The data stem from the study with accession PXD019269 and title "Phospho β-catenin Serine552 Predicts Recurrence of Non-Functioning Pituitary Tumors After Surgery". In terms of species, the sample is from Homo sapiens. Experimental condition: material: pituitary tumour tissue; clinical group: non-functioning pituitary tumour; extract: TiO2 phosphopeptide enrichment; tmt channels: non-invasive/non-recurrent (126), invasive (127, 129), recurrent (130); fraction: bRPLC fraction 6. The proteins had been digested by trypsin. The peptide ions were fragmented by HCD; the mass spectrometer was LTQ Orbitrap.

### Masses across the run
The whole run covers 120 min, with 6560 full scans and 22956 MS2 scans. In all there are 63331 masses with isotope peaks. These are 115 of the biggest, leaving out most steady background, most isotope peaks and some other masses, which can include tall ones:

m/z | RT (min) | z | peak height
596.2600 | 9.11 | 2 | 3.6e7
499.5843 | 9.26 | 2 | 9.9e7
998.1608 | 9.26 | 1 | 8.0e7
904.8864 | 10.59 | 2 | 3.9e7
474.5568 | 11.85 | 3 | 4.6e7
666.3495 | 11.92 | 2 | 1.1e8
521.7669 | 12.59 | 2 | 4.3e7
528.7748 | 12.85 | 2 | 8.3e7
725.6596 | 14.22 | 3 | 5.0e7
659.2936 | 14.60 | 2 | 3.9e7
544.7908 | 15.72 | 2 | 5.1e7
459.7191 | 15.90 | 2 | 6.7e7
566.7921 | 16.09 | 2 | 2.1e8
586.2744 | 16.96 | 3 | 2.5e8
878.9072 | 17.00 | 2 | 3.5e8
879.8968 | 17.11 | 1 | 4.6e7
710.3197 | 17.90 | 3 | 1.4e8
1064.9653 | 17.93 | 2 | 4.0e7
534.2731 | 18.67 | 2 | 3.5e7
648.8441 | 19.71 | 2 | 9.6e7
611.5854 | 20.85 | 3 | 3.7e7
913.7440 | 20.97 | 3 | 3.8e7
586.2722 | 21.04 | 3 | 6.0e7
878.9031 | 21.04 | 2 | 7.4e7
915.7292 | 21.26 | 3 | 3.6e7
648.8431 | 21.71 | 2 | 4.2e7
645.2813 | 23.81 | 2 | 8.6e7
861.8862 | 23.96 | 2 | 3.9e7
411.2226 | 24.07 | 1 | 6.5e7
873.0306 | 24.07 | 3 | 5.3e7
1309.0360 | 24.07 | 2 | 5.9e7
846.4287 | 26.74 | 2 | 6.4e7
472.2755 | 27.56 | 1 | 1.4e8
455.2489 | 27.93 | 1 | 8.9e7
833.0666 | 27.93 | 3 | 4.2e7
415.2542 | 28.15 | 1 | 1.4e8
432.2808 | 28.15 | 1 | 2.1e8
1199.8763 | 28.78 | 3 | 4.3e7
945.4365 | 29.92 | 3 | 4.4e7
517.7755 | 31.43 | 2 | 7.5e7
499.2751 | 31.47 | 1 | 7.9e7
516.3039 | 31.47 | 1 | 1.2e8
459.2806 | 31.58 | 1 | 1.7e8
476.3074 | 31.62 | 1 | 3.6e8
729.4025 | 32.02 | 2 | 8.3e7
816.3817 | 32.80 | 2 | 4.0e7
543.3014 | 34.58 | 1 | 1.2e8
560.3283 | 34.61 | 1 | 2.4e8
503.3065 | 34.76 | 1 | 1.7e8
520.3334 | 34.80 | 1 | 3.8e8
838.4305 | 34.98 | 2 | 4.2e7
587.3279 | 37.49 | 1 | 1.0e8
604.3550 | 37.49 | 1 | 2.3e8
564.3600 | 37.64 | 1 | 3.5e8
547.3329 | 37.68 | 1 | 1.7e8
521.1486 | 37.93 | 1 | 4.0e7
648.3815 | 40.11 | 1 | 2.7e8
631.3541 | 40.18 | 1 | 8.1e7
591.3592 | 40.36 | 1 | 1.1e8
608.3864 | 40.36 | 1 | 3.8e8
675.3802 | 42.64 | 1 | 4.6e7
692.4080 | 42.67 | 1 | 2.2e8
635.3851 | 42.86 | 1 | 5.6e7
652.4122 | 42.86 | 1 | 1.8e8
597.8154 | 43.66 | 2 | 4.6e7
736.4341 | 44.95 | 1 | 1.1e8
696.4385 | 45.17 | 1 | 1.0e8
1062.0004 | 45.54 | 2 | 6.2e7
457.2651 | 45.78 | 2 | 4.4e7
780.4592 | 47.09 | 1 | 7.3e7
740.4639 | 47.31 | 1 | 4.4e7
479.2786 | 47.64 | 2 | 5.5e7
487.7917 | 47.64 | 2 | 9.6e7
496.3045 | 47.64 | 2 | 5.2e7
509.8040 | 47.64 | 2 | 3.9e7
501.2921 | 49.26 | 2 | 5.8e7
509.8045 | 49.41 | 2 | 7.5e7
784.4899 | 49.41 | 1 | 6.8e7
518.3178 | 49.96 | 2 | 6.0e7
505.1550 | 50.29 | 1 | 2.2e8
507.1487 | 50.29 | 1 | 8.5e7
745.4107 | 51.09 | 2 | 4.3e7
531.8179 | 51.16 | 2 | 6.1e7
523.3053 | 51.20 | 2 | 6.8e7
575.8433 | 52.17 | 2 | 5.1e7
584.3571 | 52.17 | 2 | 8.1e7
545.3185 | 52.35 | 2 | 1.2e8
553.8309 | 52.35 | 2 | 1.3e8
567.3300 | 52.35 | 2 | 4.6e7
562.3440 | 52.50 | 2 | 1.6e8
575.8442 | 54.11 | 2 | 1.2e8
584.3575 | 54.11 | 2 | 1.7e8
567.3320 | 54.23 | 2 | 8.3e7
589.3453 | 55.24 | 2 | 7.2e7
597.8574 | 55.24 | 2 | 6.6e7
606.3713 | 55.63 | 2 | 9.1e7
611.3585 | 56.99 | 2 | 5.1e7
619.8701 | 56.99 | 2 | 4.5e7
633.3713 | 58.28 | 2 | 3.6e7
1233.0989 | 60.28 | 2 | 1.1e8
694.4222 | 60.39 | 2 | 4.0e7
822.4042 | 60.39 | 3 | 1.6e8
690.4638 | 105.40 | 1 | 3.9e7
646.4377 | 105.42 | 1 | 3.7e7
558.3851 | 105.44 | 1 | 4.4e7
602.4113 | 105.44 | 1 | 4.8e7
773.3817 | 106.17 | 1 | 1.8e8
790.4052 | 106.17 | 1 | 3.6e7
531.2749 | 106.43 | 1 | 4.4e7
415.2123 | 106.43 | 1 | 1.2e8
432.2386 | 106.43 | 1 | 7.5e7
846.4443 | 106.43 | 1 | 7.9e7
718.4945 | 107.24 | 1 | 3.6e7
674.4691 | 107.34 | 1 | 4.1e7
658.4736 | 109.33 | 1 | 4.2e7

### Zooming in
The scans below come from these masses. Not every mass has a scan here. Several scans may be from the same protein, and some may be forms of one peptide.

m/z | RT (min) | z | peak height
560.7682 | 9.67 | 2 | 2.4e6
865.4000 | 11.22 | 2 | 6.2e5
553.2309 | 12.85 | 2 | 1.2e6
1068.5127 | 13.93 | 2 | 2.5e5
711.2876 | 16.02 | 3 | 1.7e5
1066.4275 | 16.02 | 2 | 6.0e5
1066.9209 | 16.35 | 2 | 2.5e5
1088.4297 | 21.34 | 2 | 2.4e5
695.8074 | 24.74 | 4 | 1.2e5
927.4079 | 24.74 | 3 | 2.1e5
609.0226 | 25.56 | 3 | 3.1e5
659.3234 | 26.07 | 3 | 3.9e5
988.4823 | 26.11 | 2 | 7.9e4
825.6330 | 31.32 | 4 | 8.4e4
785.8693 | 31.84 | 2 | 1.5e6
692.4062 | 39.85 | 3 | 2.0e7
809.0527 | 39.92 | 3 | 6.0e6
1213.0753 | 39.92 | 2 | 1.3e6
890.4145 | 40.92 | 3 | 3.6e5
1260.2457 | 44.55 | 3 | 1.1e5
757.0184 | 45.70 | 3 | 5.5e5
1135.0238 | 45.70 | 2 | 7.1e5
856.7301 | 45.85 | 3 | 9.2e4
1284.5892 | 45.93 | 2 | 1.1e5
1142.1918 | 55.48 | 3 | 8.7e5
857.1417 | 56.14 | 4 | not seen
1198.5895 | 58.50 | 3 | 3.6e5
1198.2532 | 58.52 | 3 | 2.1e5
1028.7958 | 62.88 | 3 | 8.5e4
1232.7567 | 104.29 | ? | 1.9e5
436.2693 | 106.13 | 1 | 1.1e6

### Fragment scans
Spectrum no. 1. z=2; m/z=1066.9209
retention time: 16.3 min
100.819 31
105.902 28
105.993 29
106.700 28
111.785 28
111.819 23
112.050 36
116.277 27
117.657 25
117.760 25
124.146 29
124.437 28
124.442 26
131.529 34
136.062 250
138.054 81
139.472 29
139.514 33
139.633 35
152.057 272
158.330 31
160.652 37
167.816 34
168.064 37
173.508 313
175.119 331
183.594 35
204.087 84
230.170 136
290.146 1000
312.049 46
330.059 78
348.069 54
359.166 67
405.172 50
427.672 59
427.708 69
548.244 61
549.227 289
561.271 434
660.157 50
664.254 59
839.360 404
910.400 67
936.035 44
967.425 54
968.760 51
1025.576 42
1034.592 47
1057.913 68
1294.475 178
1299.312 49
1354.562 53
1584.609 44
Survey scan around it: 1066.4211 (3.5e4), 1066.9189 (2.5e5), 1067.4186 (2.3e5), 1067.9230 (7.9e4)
Peptide call: (tmt)-SEDYDAGGSQDDDGSN(deam)DR
Reliability: 0.99
Assignments:
m/z 175.119: y(1)
m/z 230.170: intact tag
m/z 290.146: y(2)
m/z 405.172: y(3)
m/z 549.227: y(5)
m/z 561.271: b(3)
m/z 664.254: y(6)
m/z 839.360: b(5)
m/z 910.400: b(6)
m/z 967.425: b(7)
m/z 1057.913: p-H2O(2+)
m/z 1294.475: y(13)
m/z 1354.562: b(11)
m/z 1584.609: b(13)

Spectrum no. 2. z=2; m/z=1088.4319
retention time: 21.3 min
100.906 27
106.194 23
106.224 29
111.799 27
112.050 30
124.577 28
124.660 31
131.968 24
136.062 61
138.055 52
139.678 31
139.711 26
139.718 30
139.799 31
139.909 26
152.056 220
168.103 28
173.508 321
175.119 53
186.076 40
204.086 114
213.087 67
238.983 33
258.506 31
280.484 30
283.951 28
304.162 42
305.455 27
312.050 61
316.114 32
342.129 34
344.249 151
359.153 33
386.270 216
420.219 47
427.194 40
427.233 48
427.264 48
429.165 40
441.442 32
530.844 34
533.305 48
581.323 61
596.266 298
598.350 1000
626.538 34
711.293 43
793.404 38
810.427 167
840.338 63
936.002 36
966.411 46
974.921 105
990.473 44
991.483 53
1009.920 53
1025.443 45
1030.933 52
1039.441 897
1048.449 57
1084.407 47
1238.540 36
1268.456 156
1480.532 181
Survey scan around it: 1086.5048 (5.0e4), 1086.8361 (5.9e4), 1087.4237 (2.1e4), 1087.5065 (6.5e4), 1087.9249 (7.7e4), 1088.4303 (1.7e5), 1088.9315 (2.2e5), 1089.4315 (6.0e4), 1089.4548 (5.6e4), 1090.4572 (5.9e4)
Peptide call: (tmt)-RPDPDS(ph)DEDEDYERE
Reliability: 0.99
Assignments:
m/z 213.087: PD internal
m/z 304.162: y(2)
m/z 386.270: b(1)
m/z 581.323: b(3)-NH3
m/z 596.266: y(4)
m/z 598.350: b(3)
m/z 711.293: y(5)
m/z 793.404: b(5)-NH3
m/z 810.427: b(5)
m/z 840.338: y(6)
m/z 1039.441: p-H3PO4(2+)
m/z 1084.407: y(8)
m/z 1238.540: b(9)-H3PO4
m/z 1268.456: y(10)-H3PO4
m/z 1480.532: y(12)-H3PO4

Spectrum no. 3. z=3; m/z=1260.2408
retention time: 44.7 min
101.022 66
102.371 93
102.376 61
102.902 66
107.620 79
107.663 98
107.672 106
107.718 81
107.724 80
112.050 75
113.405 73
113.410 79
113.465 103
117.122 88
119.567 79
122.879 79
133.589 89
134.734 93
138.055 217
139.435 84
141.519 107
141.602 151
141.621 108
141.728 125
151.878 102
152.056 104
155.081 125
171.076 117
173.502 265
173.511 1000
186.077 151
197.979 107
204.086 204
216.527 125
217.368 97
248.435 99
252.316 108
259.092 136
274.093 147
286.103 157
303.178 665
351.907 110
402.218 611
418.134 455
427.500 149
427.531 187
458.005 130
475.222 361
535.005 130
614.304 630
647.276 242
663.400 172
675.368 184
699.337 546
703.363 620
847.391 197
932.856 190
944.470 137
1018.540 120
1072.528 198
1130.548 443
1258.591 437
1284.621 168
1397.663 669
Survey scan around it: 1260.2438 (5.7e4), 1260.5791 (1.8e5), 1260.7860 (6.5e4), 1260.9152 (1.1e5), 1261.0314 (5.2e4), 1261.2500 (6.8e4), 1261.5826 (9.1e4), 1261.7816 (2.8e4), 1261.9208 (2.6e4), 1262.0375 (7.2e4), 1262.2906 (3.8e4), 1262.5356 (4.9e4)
Peptide call: (tmt)-GDPGFP(ox)GAQGEP(ox)GSQGEP(ox)GDPGLP(ox)GPP(ox)GLSIGDGDQR
Reliability: 0.15
Runners-up: (tmt)-GDPGFP(ox)GAQGEP(ox)GSQGEPGDP(ox)GLP(ox)GPP(ox)GLSIGDGDQR (confidence 0.15); (tmt)-GDPGFP(ox)GAQGEPGSQGEP(ox)GDP(ox)GLP(ox)GPP(ox)GLSIGDGDQR (confidence 0.10)
Assignments (first sequence):
m/z 155.081: PG internal
m/z 171.076: P(ox)G internal
m/z 286.103: P(ox)GD internal
m/z 303.178: y(2)
m/z 402.218: b(2)
m/z 475.222: y(4)
m/z 614.304: y(12)(2+)
m/z 647.276: y(6)
m/z 675.368: a(5)
m/z 699.337: y(14)(2+)
m/z 703.363: b(5)
m/z 847.391: y(8)
m/z 944.470: b(8)
m/z 1072.528: b(9)
m/z 1130.548: y(11)
m/z 1258.591: b(11)
m/z 1284.621: y(13)
m/z 1397.663: y(14)

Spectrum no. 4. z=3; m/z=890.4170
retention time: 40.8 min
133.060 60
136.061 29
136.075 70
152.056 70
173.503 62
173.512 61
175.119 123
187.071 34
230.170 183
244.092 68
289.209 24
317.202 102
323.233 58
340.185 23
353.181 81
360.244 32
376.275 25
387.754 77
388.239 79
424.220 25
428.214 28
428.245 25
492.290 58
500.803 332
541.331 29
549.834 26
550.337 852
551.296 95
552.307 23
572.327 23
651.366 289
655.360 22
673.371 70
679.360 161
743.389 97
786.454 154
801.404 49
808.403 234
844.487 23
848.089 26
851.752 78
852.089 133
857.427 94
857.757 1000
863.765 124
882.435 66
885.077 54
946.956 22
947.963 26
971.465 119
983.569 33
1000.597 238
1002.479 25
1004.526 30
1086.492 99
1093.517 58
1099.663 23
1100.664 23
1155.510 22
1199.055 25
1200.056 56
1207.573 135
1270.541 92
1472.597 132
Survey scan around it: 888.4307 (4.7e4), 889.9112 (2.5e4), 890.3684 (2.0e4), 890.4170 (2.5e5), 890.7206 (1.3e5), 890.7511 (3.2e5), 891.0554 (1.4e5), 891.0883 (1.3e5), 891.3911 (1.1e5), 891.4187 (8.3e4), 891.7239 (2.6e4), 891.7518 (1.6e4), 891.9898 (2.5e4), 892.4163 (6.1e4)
Peptide call: (tmt)-SAYQEYDS(ph)DSDVPEELK(tmt)R
Reliability: 0.95
Assignments:
m/z 136.075: Imm-Y
m/z 175.119: y(1)
m/z 230.170: intact tag
m/z 289.209: a(1)
m/z 317.202: b(1)
m/z 323.233: y(3)(2+)
m/z 360.244: a(2)
m/z 387.754: y(4)(2+)
m/z 388.239: b(2)
m/z 492.290: y(6)-NH3(2+)
m/z 500.803: y(6)(2+)
m/z 541.331: y(7)-H2O(2+)
m/z 550.337: y(7)(2+)
m/z 551.296: b(3)
m/z 651.366: y(9)(2+)
m/z 679.360: b(4)
m/z 743.389: y(11)-H3PO4(2+)
m/z 808.403: b(5)
m/z 857.757: p-H3PO4(3+)
m/z 882.435: y(13)-H3PO4(2+)
m/z 946.956: y(14)-H3PO4(2+)
m/z 971.465: b(6)
m/z 983.569: y(6)-NH3
m/z 1000.597: y(6)
m/z 1086.492: b(7)
m/z 1099.663: y(7)
m/z 1100.664: y(7) isotope
m/z 1155.510: b(8)-H3PO4
m/z 1270.541: b(9)-H3PO4
m/z 1472.597: b(11)-H3PO4

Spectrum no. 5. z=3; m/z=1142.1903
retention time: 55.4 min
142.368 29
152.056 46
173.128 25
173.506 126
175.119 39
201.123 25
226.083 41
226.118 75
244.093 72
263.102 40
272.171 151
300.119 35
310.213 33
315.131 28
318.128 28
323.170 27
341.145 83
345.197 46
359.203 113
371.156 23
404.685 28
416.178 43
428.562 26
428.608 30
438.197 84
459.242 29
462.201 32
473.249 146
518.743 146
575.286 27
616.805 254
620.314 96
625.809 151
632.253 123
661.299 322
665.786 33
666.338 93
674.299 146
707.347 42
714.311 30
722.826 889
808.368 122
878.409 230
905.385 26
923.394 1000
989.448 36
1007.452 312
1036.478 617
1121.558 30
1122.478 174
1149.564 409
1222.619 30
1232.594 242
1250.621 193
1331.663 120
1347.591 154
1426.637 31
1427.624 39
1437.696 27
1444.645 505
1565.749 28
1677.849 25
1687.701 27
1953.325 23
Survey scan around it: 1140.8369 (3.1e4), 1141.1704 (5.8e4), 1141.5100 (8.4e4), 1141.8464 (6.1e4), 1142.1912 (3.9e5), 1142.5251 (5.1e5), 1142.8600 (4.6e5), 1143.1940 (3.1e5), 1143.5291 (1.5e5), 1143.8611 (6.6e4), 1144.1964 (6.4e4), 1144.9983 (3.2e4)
Peptide call: (tmt)-DNSDFDLLTVSETANEPPQDEGNSFNSPR
Reliability: 0.99
Assignments:
m/z 173.128: TV-CO internal
m/z 175.119: y(1)
m/z 201.123: TV internal
m/z 226.083: NE-H2O internal
m/z 226.118: PQ internal
m/z 244.093: NE internal
m/z 263.102: DF internal
m/z 272.171: y(2)
m/z 300.119: SET-H2O internal
m/z 315.131: ANE internal
m/z 318.128: SET internal
m/z 323.170: PPQ internal
m/z 341.145: NEP internal
m/z 345.197: b(1)
m/z 359.203: y(3)
m/z 416.178: ETAN internal
m/z 438.197: NEPP internal
m/z 459.242: b(2)
m/z 473.249: y(4)
m/z 620.314: y(5)
m/z 661.299: b(4)
m/z 665.786: y(12)-NH3(2+)
m/z 674.299: y(12)(2+)
m/z 707.347: y(6)
m/z 714.311: y(13)-NH3(2+)
m/z 722.826: y(13)(2+)
m/z 808.368: b(5)
m/z 878.409: y(8)
m/z 905.385: b(6)-H2O
m/z 923.394: b(6)
m/z 989.448: y(9)-H2O
m/z 1007.452: y(9)
m/z 1036.478: b(7)
m/z 1122.478: y(10)
m/z 1149.564: b(8)
m/z 1222.619: a(9)
m/z 1232.594: b(9)-H2O
m/z 1250.621: b(9)
m/z 1331.663: b(10)-H2O
m/z 1347.591: y(12)
m/z 1426.637: y(13)-H2O
m/z 1427.624: y(13)-NH3
m/z 1444.645: y(13)
m/z 1565.749: b(12)

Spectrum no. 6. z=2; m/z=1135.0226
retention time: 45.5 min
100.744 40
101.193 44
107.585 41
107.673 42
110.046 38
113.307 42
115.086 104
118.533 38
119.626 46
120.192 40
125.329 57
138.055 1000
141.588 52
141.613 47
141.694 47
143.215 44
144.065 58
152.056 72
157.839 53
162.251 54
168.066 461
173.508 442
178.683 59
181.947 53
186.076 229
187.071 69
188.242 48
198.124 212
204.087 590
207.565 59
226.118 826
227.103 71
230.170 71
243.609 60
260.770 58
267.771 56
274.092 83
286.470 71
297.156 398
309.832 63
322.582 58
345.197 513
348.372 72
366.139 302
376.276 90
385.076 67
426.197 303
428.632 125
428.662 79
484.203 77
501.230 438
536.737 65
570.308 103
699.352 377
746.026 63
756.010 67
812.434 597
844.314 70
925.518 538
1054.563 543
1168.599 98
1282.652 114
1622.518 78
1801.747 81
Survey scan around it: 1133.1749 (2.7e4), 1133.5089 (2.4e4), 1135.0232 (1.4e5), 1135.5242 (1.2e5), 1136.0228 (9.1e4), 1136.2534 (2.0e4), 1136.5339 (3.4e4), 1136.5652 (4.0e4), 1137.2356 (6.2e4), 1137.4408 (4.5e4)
Peptide call: (tmt)-DPQELLEGGNQGEGDPQAEG
Reliability: 0.90
Assignments:
m/z 187.071: y(2)-H2O
m/z 230.170: intact tag
m/z 297.156: PQA internal
m/z 345.197: b(1)
m/z 426.197: PQAE internal
m/z 484.203: y(5)-NH3
m/z 501.230: y(5)
m/z 570.308: b(3)
m/z 699.352: b(4)
m/z 812.434: b(5)
m/z 925.518: b(6)
m/z 1054.563: b(7)
m/z 1168.599: b(9)
m/z 1282.652: b(10)

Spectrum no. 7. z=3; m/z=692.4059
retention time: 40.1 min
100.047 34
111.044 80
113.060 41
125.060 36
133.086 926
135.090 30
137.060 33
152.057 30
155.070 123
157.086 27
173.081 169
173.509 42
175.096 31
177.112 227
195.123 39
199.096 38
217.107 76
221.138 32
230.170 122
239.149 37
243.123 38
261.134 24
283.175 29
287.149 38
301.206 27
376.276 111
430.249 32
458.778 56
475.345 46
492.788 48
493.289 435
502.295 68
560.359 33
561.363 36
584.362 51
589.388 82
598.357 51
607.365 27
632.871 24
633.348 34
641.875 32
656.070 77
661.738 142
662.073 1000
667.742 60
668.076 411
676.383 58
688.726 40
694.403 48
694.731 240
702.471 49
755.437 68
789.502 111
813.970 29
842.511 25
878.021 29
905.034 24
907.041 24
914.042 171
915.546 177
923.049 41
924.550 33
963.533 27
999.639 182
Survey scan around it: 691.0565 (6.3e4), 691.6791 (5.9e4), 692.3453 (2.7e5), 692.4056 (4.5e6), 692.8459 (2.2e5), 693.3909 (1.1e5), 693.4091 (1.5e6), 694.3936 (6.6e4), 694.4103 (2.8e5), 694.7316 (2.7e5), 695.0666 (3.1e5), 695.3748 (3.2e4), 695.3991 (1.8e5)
Peptide call: none found

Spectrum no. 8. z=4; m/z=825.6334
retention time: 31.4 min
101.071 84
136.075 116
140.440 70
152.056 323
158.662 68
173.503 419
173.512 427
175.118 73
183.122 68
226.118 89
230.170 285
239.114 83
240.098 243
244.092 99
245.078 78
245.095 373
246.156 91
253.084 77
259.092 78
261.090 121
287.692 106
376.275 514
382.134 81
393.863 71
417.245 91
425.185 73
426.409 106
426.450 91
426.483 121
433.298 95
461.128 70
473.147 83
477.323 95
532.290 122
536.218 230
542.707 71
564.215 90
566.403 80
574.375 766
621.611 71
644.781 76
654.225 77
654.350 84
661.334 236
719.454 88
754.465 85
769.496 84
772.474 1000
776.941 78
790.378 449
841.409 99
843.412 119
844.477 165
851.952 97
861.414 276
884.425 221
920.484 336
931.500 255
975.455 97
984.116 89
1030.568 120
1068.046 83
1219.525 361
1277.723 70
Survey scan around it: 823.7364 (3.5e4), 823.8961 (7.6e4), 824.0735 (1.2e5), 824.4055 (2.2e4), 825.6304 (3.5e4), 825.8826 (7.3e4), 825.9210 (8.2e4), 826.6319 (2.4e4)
Peptide call: (tmt)-GSGTEEANEDMEEQQQPM(ox)YQPTPTK(tmt)
Reliability: 0.85
Runners-up: (tmt)-GSGTEEANEDM(ox)EEQQQPMYQPTPTK(tmt) (confidence 0.05)
Assignments (first sequence):
m/z 101.071: Imm-Q
m/z 136.075: Imm-Y
m/z 226.118: QP internal
m/z 230.170: intact tag
m/z 244.092: NE internal
m/z 245.078: ED internal
m/z 245.095: PM(ox) internal
m/z 259.092: EE internal
m/z 261.090: ME internal
m/z 287.692: y(3)(2+)
m/z 376.275: y(1)
m/z 477.323: y(2)
m/z 532.290: b(4)
m/z 536.218: QPM(ox)Y internal
m/z 574.375: y(3)
m/z 654.350: y(9)(2+)
m/z 661.334: b(5)
m/z 754.465: y(5)-H2O
m/z 772.474: y(5)
m/z 790.378: b(6)
m/z 861.414: b(7)
m/z 975.455: b(8)
m/z 1219.525: b(10)

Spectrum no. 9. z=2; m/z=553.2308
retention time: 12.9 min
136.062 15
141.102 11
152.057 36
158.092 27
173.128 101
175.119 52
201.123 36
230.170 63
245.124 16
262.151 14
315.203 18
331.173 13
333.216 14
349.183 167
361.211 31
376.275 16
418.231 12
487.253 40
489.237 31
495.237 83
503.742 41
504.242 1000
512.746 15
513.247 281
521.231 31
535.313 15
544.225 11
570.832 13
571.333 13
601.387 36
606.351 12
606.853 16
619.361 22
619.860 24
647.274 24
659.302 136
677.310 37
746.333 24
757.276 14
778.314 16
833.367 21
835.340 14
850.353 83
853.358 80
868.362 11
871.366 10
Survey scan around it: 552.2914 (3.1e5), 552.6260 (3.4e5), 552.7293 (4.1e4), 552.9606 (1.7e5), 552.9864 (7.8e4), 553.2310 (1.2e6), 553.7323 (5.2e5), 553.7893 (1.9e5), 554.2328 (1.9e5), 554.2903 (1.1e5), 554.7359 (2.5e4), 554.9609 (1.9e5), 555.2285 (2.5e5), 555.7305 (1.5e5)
Peptide call: (tmt)-MGS(ph)GDSSR
Reliability: 0.99
Assignments:
m/z 158.092: y(1)-NH3
m/z 175.119: y(1)
m/z 230.170: intact tag
m/z 245.124: y(2)-NH3
m/z 262.151: y(2)
m/z 331.173: y(3)-H2O
m/z 333.216: a(1)
m/z 349.183: y(3)
m/z 361.211: b(1)
m/z 418.231: b(2)
m/z 487.253: b(3)-H3PO4
m/z 504.242: p-H3PO4(2+)
m/z 521.231: y(5)
m/z 544.225: p-H2O(2+)
m/z 647.274: y(7)-H3PO4
m/z 659.302: b(5)-H3PO4
m/z 746.333: b(6)-H3PO4
m/z 757.276: b(5)
m/z 833.367: b(7)-H3PO4

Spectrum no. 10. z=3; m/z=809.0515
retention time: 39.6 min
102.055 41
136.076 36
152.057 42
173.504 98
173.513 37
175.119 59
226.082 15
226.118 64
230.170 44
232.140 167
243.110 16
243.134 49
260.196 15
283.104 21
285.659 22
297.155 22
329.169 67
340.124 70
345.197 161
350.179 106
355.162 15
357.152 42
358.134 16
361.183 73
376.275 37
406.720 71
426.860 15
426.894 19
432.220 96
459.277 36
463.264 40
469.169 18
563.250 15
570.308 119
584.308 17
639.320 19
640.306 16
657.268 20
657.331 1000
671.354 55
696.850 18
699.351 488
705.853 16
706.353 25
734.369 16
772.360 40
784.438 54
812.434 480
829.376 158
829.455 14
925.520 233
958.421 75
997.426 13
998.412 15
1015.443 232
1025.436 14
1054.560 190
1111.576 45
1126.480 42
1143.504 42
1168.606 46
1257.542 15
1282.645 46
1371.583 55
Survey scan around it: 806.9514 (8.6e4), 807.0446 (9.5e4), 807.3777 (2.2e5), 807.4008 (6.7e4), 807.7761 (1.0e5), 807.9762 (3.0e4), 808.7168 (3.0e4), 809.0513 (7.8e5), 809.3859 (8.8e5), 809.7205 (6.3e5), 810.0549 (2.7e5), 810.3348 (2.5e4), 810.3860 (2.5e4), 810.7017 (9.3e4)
Against scan 6, the neutral mass is about 156.10 Da heavier. Recurring here: that scan's b(1), b(3), b(4), b(5), b(6), b(7), b(9) and b(10). Shifted by that mass: that scan's y(5) to 657.331 (y(6) here).
Peptide call: (tmt)-DPQELLEGGNQGEGDPQAEGR
Reliability: 0.99
Assignments:
m/z 102.055: Imm-E
m/z 175.119: y(1)
m/z 226.118: PQ internal
m/z 230.170: intact tag
m/z 232.140: y(2)
m/z 243.110: NQ internal
m/z 243.134: EL internal
m/z 297.155: PQA internal
m/z 329.169: y(6)(2+)
m/z 345.197: b(1)
m/z 355.162: PQE internal
m/z 357.152: GGNQ internal
m/z 358.134: EGGN internal
m/z 361.183: y(3)
m/z 432.220: y(4)
m/z 563.250: y(11)-H2O(2+)
m/z 570.308: b(3)
m/z 639.320: y(6)-H2O
m/z 640.306: y(6)-NH3
m/z 657.331: y(6)
m/z 671.354: a(4)
m/z 699.351: b(4)
m/z 772.360: y(7)
m/z 784.438: a(5)
m/z 812.434: b(5)
m/z 829.376: y(8)
m/z 925.520: b(6)
m/z 958.421: y(9)
m/z 997.426: y(10)-H2O
m/z 998.412: y(10)-NH3
m/z 1015.443: y(10)
m/z 1054.560: b(7)
m/z 1111.576: b(8)
m/z 1126.480: y(11)-NH3
m/z 1143.504: y(11)
m/z 1168.606: b(9)
m/z 1257.542: y(12)
m/z 1282.645: b(10)
m/z 1371.583: y(14)

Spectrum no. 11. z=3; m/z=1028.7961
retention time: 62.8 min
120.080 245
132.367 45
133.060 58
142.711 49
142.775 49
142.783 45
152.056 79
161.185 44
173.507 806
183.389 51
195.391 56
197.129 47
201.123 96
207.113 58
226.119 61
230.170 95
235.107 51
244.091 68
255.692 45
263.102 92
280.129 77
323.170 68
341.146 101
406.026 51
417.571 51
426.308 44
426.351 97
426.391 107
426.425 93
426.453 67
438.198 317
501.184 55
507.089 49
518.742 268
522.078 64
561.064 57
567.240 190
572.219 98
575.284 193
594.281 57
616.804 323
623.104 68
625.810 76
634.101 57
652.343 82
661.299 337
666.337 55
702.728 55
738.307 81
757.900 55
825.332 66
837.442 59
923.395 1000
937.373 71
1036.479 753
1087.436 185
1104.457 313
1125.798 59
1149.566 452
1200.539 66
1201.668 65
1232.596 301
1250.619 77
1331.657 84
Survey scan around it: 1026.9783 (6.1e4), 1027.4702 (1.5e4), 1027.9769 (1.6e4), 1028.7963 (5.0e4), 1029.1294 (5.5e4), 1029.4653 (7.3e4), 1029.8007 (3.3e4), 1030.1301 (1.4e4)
Against scan 5, this peptide measures about 340.18 Da lighter. Recurring here: that scan's b(4), b(6), b(7), b(8) and b(9). Shifted by that mass: that scan's y(5) to 280.129 (y(2) here), y(13) to 1104.457 (y(10) here).
Peptide call: (tmt)-DNSDFDLLTVSETANEPPQDEGNSFN
Reliability: 0.90
Assignments:
m/z 120.080: Imm-F
m/z 133.060: y(1)
m/z 201.123: TV internal
m/z 207.113: SF-CO internal
m/z 226.119: PQ internal
m/z 230.170: intact tag
m/z 235.107: SF internal
m/z 244.091: NE internal
m/z 263.102: y(2)-NH3
m/z 280.129: y(2)
m/z 323.170: PPQ internal
m/z 341.146: NEP internal
m/z 438.198: NEPP internal
m/z 567.240: PPQDE internal
m/z 661.299: b(4)
m/z 923.395: b(6)
m/z 1036.479: b(7)
m/z 1087.436: y(10)-NH3
m/z 1104.457: y(10)
m/z 1149.566: b(8)
m/z 1232.596: b(9)-H2O
m/z 1250.619: b(9)
m/z 1331.657: b(10)-H2O

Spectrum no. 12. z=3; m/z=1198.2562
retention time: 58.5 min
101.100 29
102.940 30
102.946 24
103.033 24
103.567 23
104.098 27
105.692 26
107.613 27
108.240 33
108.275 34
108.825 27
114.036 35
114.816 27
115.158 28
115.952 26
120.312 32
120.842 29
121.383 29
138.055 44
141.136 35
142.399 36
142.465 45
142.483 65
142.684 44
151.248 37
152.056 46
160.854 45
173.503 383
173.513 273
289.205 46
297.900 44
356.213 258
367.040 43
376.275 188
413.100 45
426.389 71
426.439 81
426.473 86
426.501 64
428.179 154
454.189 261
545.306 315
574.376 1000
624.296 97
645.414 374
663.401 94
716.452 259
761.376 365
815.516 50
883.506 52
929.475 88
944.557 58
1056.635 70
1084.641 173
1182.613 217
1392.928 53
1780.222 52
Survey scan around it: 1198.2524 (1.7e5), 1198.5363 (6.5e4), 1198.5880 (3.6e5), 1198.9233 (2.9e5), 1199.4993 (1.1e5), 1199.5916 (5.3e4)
Peptide call: (tmt)-GS(ph)PPLPAGPVPSQDITLS(ph)SEEEAEVAAPTK(tmt)
Reliability: 0.30
Runners-up: (tmt)-GS(ph)PPLPAGPVPSQDITLSS(ph)EEEAEVAAPTK(tmt) (confidence 0.30); (tmt)-GS(ph)PPLPAGPVPS(ph)QDITLSSEEEAEVAAPTK(tmt) (confidence 0.20); (tmt)-GS(ph)PPLPAGPVPSQDIT(ph)LSSEEEAEVAAPTK(tmt) (confidence 0.10)
Assignments (first sequence):
m/z 356.213: b(2)-H3PO4
m/z 376.275: y(1)
m/z 428.179: PSQD internal
m/z 454.189: b(2)
m/z 574.376: y(3)
m/z 624.296: PVPSQD internal
m/z 645.414: y(4)
m/z 663.401: b(5)-H3PO4
m/z 716.452: y(5)
m/z 761.376: b(5)
m/z 815.516: y(6)
m/z 929.475: b(7)
m/z 944.557: y(7)
m/z 1084.641: b(10)-H3PO4
m/z 1182.613: b(10)

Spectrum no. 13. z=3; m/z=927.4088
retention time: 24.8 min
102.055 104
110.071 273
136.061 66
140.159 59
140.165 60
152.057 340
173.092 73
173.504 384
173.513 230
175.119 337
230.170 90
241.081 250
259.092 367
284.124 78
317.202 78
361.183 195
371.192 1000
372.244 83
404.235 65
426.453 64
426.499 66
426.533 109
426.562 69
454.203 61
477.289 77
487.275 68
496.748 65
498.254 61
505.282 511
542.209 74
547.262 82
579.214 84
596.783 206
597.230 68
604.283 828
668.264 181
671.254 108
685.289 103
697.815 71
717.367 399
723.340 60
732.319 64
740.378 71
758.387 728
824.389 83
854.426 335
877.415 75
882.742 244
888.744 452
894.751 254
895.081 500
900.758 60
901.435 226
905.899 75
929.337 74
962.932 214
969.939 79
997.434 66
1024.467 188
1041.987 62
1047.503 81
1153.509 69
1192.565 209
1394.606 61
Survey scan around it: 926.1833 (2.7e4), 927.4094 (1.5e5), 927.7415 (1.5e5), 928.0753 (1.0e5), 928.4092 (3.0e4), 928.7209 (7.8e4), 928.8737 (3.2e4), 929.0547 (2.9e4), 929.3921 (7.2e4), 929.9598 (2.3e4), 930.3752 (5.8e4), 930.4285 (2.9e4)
Peptide call: (tmt)-SSTPSS(ph)PTGTSSSDSGGHHIGWGER
Reliability: 0.85
Runners-up: (tmt)-SSTPS(ph)SPTGTSSSDSGGHHIGWGER (confidence 0.10)
Assignments (first sequence):
m/z 102.055: Imm-E
m/z 110.071: Imm-H
m/z 175.119: y(1)
m/z 230.170: intact tag
m/z 317.202: b(1)
m/z 361.183: y(3)
m/z 404.235: b(2)
m/z 477.289: a(3)
m/z 487.275: b(3)-H2O
m/z 505.282: b(3)
m/z 547.262: y(4)
m/z 596.783: y(11)(2+)
m/z 604.283: y(5)
m/z 697.815: y(13)(2+)
m/z 717.367: y(6)
m/z 732.319: y(14)-H2O(2+)
m/z 758.387: b(6)-H3PO4
m/z 854.426: y(7)
m/z 894.751: p-H3PO4(3+)
m/z 895.081: p-H3PO4(3+) isotope
m/z 962.932: y(19)(2+)
m/z 997.434: y(20)-H3PO4(2+)
m/z 1192.565: y(11)

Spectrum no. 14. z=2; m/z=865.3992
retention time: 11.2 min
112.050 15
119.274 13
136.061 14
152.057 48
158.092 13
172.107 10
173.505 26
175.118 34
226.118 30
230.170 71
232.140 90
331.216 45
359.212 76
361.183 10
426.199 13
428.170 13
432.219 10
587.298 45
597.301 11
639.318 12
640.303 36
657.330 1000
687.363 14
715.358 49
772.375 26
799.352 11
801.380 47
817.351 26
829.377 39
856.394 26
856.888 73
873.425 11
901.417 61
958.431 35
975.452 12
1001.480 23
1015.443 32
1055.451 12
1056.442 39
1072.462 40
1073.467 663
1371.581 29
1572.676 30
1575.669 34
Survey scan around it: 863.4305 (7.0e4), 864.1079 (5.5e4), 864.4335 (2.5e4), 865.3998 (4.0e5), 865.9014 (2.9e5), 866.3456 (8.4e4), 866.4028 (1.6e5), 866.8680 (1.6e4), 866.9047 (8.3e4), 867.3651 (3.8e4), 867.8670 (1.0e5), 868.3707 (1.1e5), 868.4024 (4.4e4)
Against scan 10, this peptide measures about 695.35 Da lighter. The peaks in common include that scan's y(1), y(2), y(3), y(4), y(6), y(8), y(10) and y(14). Shifted by that mass: that scan's b(7) to 359.212 (b(1) here), b(10) to 587.298 (b(4) here).
Peptide call: (tmt)-EGGNQGEGDPQAEGR
Reliability: 0.99
Assignments:
m/z 158.092: y(1)-NH3
m/z 175.118: y(1)
m/z 226.118: PQ internal
m/z 230.170: intact tag
m/z 232.140: y(2)
m/z 331.216: a(1)
m/z 359.212: b(1)
m/z 361.183: y(3)
m/z 426.199: PQAE internal
m/z 432.219: y(4)
m/z 587.298: b(4)
m/z 639.318: y(6)-H2O
m/z 640.303: y(6)-NH3
m/z 657.330: y(6)
m/z 687.363: a(5)
m/z 715.358: b(5)
m/z 772.375: b(6)
m/z 829.377: y(8)
m/z 856.394: p-H2O(2+)
m/z 856.888: p-NH3(2+)
m/z 873.425: a(7)
m/z 901.417: b(7)
m/z 1015.443: y(10)
m/z 1055.451: b(9)-H2O
m/z 1056.442: b(9)-NH3
m/z 1073.467: b(9)
m/z 1371.581: y(14)

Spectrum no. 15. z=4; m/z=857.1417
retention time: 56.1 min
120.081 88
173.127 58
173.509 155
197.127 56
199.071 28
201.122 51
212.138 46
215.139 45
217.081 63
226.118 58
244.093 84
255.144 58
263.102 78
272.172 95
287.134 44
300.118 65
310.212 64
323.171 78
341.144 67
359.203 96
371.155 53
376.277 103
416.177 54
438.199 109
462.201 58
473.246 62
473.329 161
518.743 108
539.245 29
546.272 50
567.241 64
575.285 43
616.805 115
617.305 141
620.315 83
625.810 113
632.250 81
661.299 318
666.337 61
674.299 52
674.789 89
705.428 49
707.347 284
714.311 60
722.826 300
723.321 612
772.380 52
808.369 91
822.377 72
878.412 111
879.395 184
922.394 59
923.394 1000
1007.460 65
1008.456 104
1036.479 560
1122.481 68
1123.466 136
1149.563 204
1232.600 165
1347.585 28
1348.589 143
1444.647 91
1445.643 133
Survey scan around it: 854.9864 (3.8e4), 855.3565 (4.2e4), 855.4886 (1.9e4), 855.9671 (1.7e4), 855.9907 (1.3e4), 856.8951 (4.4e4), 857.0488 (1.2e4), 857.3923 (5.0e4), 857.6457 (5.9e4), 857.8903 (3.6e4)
Compared with scan 5, this peptide measures about 0.99 Da heavier. Shared peaks include scan 5's b(6), b(7), b(8), y(2), y(3), y(4), y(5) and y(6). Moved by the same mass, divided by the ion's charge: that scan's y(8) to 879.395, y(10) to 1123.466, y(12) to 1348.589, y(12)(2+) to 674.789, y(13)(2+) to 723.321.
Peptide call: (tmt)-DNSDFDLLTVSETANEPPQDEGN(deam)SFNSPR
Reliability: 0.90
Assignments:
m/z 120.081: Imm-F
m/z 173.127: TV-CO internal
m/z 197.127: LT-H2O internal
m/z 199.071: SE-H2O internal
m/z 201.122: TV internal
m/z 215.139: LT internal
m/z 217.081: SE internal
m/z 226.118: PQ internal
m/z 244.093: NE internal
m/z 255.144: y(2)-NH3
m/z 263.102: DF internal
m/z 272.172: y(2)
m/z 287.134: TAN internal
m/z 323.171: PPQ internal
m/z 341.144: NEP internal
m/z 359.203: y(3)
m/z 416.177: ETAN internal
m/z 438.199: NEPP internal
m/z 473.246: y(4)
m/z 546.272: b(3)
m/z 567.241: PPQDE internal
m/z 620.315: y(5)
m/z 661.299: b(4)
m/z 674.789: y(12)(2+)
m/z 707.347: y(6)
m/z 714.311: y(13)-H2O(2+)
m/z 723.321: y(13)(2+)
m/z 808.369: b(5)
m/z 822.377: y(7)
m/z 879.395: y(8)
m/z 922.394: y(17)-NH3(2+)
m/z 923.394: b(6)
m/z 1036.479: b(7)
m/z 1123.466: y(10)
m/z 1149.563: b(8)
m/z 1232.600: b(9)-H2O
m/z 1348.589: y(12)

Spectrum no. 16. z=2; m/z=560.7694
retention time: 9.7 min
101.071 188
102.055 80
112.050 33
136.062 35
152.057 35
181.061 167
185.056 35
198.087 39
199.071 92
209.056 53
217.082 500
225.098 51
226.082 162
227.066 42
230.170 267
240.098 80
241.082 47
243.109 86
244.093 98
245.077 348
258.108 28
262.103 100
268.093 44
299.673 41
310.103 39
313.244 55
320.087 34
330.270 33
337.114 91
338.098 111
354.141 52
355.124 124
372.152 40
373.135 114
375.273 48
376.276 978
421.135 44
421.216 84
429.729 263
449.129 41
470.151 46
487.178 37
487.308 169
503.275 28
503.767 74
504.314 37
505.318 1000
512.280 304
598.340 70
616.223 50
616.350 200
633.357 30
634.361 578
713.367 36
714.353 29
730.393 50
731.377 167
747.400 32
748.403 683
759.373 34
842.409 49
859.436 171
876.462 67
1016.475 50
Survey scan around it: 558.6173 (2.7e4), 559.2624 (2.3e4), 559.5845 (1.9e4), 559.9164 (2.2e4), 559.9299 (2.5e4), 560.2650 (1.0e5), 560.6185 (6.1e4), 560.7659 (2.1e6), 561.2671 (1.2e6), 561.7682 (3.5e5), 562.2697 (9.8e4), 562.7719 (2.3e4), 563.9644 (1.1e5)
Peptide call: DEQNEEK(tmt)
Reliability: 0.98
Assignments:
m/z 101.071: Imm-Q
m/z 102.055: Imm-E
m/z 217.082: a(2)
m/z 226.082: NE-H2O internal
m/z 227.066: b(2)-H2O
m/z 230.170: intact tag
m/z 240.098: EQ-H2O internal
m/z 243.109: QN internal
m/z 244.093: NE internal
m/z 245.077: b(2)
m/z 258.108: EQ internal
m/z 354.141: EQN-H2O internal
m/z 355.124: b(3)-H2O
m/z 372.152: EQN internal
m/z 373.135: b(3)
m/z 376.276: y(1)
m/z 429.729: y(5)-H2O(2+)
m/z 470.151: b(4)-NH3
m/z 487.178: b(4)
m/z 487.308: y(2)-H2O
m/z 505.318: y(2)
m/z 616.223: b(5)
m/z 616.350: y(3)-H2O
m/z 634.361: y(3)
m/z 730.393: y(4)-H2O
m/z 731.377: y(4)-NH3
m/z 748.403: y(4)
m/z 859.436: y(5)-NH3
m/z 876.462: y(5)

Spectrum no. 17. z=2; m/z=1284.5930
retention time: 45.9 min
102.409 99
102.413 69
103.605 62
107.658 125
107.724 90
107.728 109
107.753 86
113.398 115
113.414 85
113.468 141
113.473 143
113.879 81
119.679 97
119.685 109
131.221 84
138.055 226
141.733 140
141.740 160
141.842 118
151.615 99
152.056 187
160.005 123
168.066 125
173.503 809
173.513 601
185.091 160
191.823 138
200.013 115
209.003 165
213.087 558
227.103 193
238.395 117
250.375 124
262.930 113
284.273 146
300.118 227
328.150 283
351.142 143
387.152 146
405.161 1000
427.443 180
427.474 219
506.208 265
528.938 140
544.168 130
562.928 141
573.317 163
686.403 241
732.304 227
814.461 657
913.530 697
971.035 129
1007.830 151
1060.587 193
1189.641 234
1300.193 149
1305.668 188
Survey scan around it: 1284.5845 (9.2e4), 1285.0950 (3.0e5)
Peptide call: (tmt)-QSQIQVFEDGADTTSPETPDSS
Reliability: 0.90
Assignments:
m/z 300.118: PDS internal
m/z 328.150: PET internal
m/z 387.152: y(4)-H2O
m/z 405.161: y(4)
m/z 506.208: y(5)
m/z 573.317: b(3)
m/z 686.403: b(4)
m/z 732.304: y(7)
m/z 814.461: b(5)
m/z 913.530: b(6)
m/z 1189.641: b(8)

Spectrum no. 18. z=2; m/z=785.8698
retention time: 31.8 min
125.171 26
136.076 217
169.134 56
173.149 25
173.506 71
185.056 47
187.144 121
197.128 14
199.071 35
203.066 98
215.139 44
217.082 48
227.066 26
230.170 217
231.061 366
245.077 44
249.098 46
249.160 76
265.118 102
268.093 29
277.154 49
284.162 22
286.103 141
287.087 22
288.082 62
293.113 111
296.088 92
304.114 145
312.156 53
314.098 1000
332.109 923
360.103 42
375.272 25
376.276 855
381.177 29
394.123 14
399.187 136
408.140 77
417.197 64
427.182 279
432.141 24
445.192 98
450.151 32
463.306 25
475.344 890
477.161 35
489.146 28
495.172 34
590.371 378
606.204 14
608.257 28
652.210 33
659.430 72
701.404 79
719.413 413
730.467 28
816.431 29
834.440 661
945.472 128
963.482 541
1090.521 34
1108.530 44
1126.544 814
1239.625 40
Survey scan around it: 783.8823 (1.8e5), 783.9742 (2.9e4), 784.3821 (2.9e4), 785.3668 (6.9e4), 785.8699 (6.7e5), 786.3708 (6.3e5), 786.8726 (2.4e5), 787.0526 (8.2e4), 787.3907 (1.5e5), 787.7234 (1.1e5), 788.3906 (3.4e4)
Peptide call: DDTIYEDEDVK(tmt)
Reliability: 0.99
Assignments:
m/z 136.076: Imm-Y
m/z 187.144: TI-CO internal
m/z 197.128: TI-H2O internal
m/z 199.071: DT-H2O internal
m/z 203.066: a(2)
m/z 215.139: TI internal
m/z 217.082: DT internal
m/z 227.066: ED-H2O internal
m/z 230.170: intact tag
m/z 231.061: b(2)
m/z 245.077: ED internal
m/z 249.160: IY-CO internal
m/z 265.118: YE-CO internal
m/z 277.154: IY internal
m/z 293.113: YE internal
m/z 304.114: a(3)
m/z 314.098: b(3)-H2O
m/z 332.109: b(3)
m/z 360.103: DED internal
m/z 376.276: y(1)
m/z 408.140: YED internal
m/z 417.197: a(4)
m/z 427.182: b(4)-H2O
m/z 445.192: b(4)
m/z 475.344: y(2)
m/z 489.146: EDED internal
m/z 590.371: y(3)
m/z 608.257: b(5)
m/z 701.404: y(4)-H2O
m/z 719.413: y(4)
m/z 816.431: y(5)-H2O
m/z 834.440: y(5)
m/z 945.472: y(6)-H2O
m/z 963.482: y(6)
m/z 1108.530: y(7)-H2O
m/z 1126.544: y(7)
m/z 1239.625: y(8)

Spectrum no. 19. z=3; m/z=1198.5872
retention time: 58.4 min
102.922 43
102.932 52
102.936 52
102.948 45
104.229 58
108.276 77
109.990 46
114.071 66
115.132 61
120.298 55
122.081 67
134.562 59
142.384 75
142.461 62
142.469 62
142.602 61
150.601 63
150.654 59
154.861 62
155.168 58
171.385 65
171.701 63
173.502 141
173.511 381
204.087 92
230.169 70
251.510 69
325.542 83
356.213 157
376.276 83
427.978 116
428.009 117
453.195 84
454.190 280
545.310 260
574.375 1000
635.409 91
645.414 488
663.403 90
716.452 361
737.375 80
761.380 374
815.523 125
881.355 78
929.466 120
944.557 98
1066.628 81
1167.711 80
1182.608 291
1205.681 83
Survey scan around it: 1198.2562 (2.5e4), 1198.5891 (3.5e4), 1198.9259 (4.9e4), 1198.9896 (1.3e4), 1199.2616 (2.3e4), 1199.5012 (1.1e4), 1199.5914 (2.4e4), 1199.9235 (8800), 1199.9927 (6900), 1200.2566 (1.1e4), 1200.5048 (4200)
Peptide call: (tmt)-GS(ph)PPLPAGPVPSQDITLS(ph)SEEEAEVAAPTK(tmt) picked at isotope +1
Reliability: 0.25
Runners-up: (tmt)-GS(ph)PPLPAGPVPS(ph)QDITLSSEEEAEVAAPTK(tmt) picked at isotope +1 (confidence 0.25); (tmt)-GS(ph)PPLPAGPVPSQDITLSS(ph)EEEAEVAAPTK(tmt) picked at isotope +1 (confidence 0.25); (tmt)-GS(ph)PPLPAGPVPSQDIT(ph)LSSEEEAEVAAPTK(tmt) picked at isotope +1 (confidence 0.10)
Assignments (first sequence):
m/z 230.169: intact tag
m/z 356.213: b(2)-H3PO4
m/z 376.276: y(1)
m/z 454.190: b(2)
m/z 574.375: y(3)
m/z 645.414: y(4)
m/z 663.403: b(5)-H3PO4
m/z 716.452: y(5)
m/z 761.380: b(5)
m/z 815.523: y(6)
m/z 929.466: b(7)
m/z 944.557: y(7)
m/z 1182.608: b(10)

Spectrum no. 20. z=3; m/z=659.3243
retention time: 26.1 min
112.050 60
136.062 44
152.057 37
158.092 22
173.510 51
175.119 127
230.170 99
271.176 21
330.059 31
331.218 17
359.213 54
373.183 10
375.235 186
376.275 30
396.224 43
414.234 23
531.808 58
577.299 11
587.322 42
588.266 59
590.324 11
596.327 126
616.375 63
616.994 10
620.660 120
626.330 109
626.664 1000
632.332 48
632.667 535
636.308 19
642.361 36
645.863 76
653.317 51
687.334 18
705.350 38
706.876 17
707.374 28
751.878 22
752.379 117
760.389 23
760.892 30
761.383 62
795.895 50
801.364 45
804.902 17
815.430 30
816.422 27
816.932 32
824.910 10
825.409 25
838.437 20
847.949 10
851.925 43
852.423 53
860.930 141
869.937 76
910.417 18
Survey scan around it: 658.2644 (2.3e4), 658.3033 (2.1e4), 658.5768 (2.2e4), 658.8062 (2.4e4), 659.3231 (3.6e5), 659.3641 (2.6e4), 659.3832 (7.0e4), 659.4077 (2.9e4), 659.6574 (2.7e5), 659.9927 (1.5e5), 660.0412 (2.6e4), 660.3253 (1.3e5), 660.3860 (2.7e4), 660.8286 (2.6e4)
Peptide call: (tmt)-EC(cam)S(ph)VEK(tmt)GTGDSLR
Reliability: 0.99
Assignments:
m/z 158.092: y(1)-NH3
m/z 175.119: y(1)
m/z 230.170: intact tag
m/z 271.176: y(2)-NH3
m/z 331.218: a(1)
m/z 359.213: b(1)
m/z 375.235: y(3)
m/z 531.808: y(8)(2+)
m/z 587.322: b(6)-H3PO4(2+)
m/z 588.266: b(3)-H3PO4
m/z 596.327: y(9)(2+)
m/z 626.664: p-H3PO4(3+)
m/z 636.308: b(6)(2+)
m/z 645.863: y(10)(2+)
m/z 653.317: p-H2O(3+)
m/z 687.334: b(4)-H3PO4
m/z 705.350: y(7)
m/z 752.379: b(10)-H3PO4(2+)
m/z 760.389: y(12)-H3PO4(2+)
m/z 760.892: y(12)-H3PO4(2+) isotope
m/z 795.895: b(11)-H3PO4(2+)
m/z 801.364: b(10)(2+)

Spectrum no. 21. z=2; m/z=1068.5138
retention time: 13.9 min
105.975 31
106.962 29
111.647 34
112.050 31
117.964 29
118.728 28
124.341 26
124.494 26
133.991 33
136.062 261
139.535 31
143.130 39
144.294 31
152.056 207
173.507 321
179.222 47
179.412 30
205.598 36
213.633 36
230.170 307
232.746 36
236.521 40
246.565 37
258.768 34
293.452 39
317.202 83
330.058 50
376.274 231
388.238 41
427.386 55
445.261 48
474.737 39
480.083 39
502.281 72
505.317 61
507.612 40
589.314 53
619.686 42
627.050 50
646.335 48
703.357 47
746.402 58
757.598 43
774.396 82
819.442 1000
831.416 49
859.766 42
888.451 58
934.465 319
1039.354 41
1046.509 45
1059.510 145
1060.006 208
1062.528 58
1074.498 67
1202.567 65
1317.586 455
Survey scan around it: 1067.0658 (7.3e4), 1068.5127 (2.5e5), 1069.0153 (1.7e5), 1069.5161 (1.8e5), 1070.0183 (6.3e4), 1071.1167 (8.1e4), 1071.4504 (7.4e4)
Peptide call: (tmt)-SAGGSGGAGGGEQN(deam)GQEEK(tmt)
Reliability: 0.99
Assignments:
m/z 230.170: intact tag
m/z 317.202: b(1)
m/z 376.274: y(1)
m/z 388.238: b(2)
m/z 445.261: b(3)
m/z 502.281: b(4)
m/z 505.317: y(2)
m/z 589.314: b(5)
m/z 646.335: b(6)
m/z 703.357: b(7)
m/z 746.402: a(8)
m/z 774.396: b(8)
m/z 819.442: y(5)
m/z 831.416: b(9)
m/z 934.465: y(6)
m/z 1046.509: a(12)
m/z 1059.510: p-H2O(2+)
m/z 1060.006: p-NH3(2+)
m/z 1062.528: y(7)
m/z 1074.498: b(12)
m/z 1202.567: b(13)
m/z 1317.586: b(14)

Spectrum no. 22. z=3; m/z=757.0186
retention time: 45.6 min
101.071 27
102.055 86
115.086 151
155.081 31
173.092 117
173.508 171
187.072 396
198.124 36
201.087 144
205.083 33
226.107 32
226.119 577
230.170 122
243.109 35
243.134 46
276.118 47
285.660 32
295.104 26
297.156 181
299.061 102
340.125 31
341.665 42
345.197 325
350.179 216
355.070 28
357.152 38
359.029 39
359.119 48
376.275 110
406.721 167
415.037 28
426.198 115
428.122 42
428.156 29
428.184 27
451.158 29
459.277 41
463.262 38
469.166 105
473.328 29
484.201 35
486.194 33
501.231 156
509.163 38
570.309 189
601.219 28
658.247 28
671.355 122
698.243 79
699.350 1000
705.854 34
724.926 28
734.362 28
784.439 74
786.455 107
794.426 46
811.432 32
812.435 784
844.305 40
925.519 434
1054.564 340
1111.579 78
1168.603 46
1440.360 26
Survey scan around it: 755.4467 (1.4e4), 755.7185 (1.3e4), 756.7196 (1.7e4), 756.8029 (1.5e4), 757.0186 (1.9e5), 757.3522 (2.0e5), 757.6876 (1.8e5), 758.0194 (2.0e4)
Same neutral mass as scan 6, at another charge and at about the same time. Shared peaks include that scan's b(1), b(3), b(4), b(5), b(6), b(7), b(9) and y(5).
Peptide call: (tmt)-DPQELLEGGNQGEGDPQAEG
Reliability: 0.99
Assignments:
m/z 101.071: Imm-Q
m/z 102.055: Imm-E
m/z 173.092: AE-CO internal
m/z 187.072: y(2)-H2O
m/z 198.124: PQ-CO internal
m/z 201.087: AE internal
m/z 205.083: y(2)
m/z 226.119: PQ internal
m/z 230.170: intact tag
m/z 243.109: NQ internal
m/z 243.134: EL internal
m/z 276.118: y(3)
m/z 297.156: PQA internal
m/z 345.197: b(1)
m/z 357.152: GGNQ internal
m/z 359.119: GEGD internal
m/z 426.198: PQAE internal
m/z 484.201: y(5)-NH3
m/z 501.231: y(5)
m/z 570.309: b(3)
m/z 671.355: a(4)
m/z 699.350: b(4)
m/z 784.439: a(5)
m/z 794.426: b(5)-H2O
m/z 812.435: b(5)
m/z 925.519: b(6)
m/z 1054.564: b(7)
m/z 1111.579: b(8)
m/z 1168.603: b(9)

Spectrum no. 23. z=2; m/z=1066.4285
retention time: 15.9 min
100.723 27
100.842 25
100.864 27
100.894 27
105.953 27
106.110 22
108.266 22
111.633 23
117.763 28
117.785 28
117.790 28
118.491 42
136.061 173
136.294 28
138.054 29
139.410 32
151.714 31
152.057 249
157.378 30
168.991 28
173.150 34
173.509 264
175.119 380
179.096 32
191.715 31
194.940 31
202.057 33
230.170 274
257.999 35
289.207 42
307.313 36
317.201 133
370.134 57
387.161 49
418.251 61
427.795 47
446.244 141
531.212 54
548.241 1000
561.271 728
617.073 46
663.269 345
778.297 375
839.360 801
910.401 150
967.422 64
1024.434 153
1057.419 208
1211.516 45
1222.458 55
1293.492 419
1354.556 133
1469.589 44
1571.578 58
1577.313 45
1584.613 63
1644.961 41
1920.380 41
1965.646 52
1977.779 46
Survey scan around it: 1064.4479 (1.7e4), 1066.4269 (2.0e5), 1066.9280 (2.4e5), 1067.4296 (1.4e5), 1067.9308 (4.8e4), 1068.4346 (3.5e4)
Compared with scan 1, this peptide measures about 0.98 Da lighter. Shared peaks include scan 1's b(3), b(5), b(6), b(7), b(11), b(13) and y(1). Moved by the same mass: that scan's y(5) to 548.241, y(6) to 663.269, y(13) to 1293.492.
Peptide call: (tmt)-SEDYDAGGSQDDDGSNDR
Reliability: 0.99
Assignments:
m/z 175.119: y(1)
m/z 230.170: intact tag
m/z 289.207: a(1)
m/z 317.201: b(1)
m/z 387.161: y(3)-NH3
m/z 418.251: a(2)
m/z 446.244: b(2)
m/z 531.212: y(5)-NH3
m/z 548.241: y(5)
m/z 561.271: b(3)
m/z 663.269: y(6)
m/z 778.297: y(7)
m/z 839.360: b(5)
m/z 910.401: b(6)
m/z 967.422: b(7)
m/z 1024.434: b(8)
m/z 1057.419: p-H2O(2+)
m/z 1222.458: y(12)
m/z 1293.492: y(13)
m/z 1354.556: b(11)
m/z 1469.589: b(12)
m/z 1571.578: y(15)
m/z 1584.613: b(13)

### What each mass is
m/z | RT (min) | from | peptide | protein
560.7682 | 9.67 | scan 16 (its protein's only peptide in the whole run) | DEQNEEK(tmt) | MYH11 (or a close relative) (rests on one peptide)
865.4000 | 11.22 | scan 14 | (tmt)-EGGNQGEGDPQAEGR | PPM1F
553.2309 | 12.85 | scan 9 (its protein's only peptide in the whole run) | (tmt)-MGS(ph)GDSSR | PHF10 (rests on one peptide)
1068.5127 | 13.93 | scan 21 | (tmt)-SAGGSGGAGGGEQN(deam)GQEEK(tmt) | SMAD2
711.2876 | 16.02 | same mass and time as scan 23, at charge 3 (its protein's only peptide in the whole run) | (tmt)-SEDYDAGGSQDDDGSNDR | BTBD8 (rests on one peptide)
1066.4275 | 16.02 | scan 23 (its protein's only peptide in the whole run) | (tmt)-SEDYDAGGSQDDDGSNDR | BTBD8 (rests on one peptide)
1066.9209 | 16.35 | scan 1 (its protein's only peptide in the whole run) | (tmt)-SEDYDAGGSQDDDGSN(deam)DR | BTBD8 (rests on one peptide)
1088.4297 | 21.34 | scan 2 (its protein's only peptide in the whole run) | (tmt)-RPDPDS(ph)DEDEDYERE | RBM17 (rests on one peptide)
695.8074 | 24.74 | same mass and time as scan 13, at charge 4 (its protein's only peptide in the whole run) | (tmt)-SSTPSS(ph)PTGTSSSDSGGHHIGWGER (site uncertain) | PHKA2 (rests on one peptide)
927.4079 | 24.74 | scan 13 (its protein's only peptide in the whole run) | (tmt)-SSTPSS(ph)PTGTSSSDSGGHHIGWGER (site uncertain) | PHKA2 (rests on one peptide)
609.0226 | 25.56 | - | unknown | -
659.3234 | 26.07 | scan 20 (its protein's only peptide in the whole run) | (tmt)-EC(cam)S(ph)VEK(tmt)GTGDSLR | SRSF11 (rests on one peptide)
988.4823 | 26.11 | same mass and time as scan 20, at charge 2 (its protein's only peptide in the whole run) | (tmt)-EC(cam)S(ph)VEK(tmt)GTGDSLR | SRSF11 (rests on one peptide)
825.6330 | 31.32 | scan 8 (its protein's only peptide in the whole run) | (tmt)-GSGTEEANEDMEEQQQPM(ox)YQPTPTK(tmt) (site uncertain) | SLC7A8 (rests on one peptide)
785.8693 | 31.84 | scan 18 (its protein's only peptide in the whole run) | DDTIYEDEDVK(tmt) | UQCRB (rests on one peptide)
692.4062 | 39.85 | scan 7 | likely a PEG-type polymer or detergent, one of a series 44.026 Da apart in neutral mass | -
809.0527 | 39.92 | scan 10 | (tmt)-DPQELLEGGNQGEGDPQAEGR | PPM1F
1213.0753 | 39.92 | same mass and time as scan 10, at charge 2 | (tmt)-DPQELLEGGNQGEGDPQAEGR | PPM1F
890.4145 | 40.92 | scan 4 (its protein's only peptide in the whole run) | (tmt)-SAYQEYDS(ph)DSDVPEELK(tmt)R | VPS50 (rests on one peptide)
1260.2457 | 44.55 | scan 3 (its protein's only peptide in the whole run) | (tmt)-GDPGFP(ox)GAQGEP(ox)GSQGEP(ox)GDPGLP(ox)GPP(ox)GLSIGDGDQR (only a guess) | COL4A2, if the peptide is right (rests on one peptide)
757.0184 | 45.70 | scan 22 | (tmt)-DPQELLEGGNQGEGDPQAEG | PPM1F
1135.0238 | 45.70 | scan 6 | (tmt)-DPQELLEGGNQGEGDPQAEG | PPM1F
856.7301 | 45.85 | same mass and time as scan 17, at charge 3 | (tmt)-QSQIQVFEDGADTTSPETPDSS | DCTN1
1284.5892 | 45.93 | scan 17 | (tmt)-QSQIQVFEDGADTTSPETPDSS | DCTN1
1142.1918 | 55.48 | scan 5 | (tmt)-DNSDFDLLTVSETANEPPQDEGNSFNSPR | EIF3D
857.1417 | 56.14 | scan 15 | (tmt)-DNSDFDLLTVSETANEPPQDEGN(deam)SFNSPR | EIF3D
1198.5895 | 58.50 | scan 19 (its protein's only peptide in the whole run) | (tmt)-GS(ph)PPLPAGPVPSQDITLS(ph)SEEEAEVAAPTK(tmt) picked at isotope +1 (site uncertain) | RABL6 (rests on one peptide)
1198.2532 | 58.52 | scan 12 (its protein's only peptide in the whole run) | (tmt)-GS(ph)PPLPAGPVPSQDITLS(ph)SEEEAEVAAPTK(tmt) (site uncertain) | RABL6 (rests on one peptide)
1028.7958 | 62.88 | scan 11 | (tmt)-DNSDFDLLTVSETANEPPQDEGNSFN | EIF3D
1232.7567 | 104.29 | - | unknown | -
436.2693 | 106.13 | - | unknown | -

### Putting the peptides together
- Scans 5, 11 and 15: 2 peptides of Eukaryotic translation initiation factor 3 subunit D (EIF3D, O15371). These scans cover residues 282-310 of its 548 residues.
- Scans 6, 10, 14 and 22: 3 peptides of Protein phosphatase 1F (PPM1F, P49593). These scans cover residues 415-435 of its 454 residues.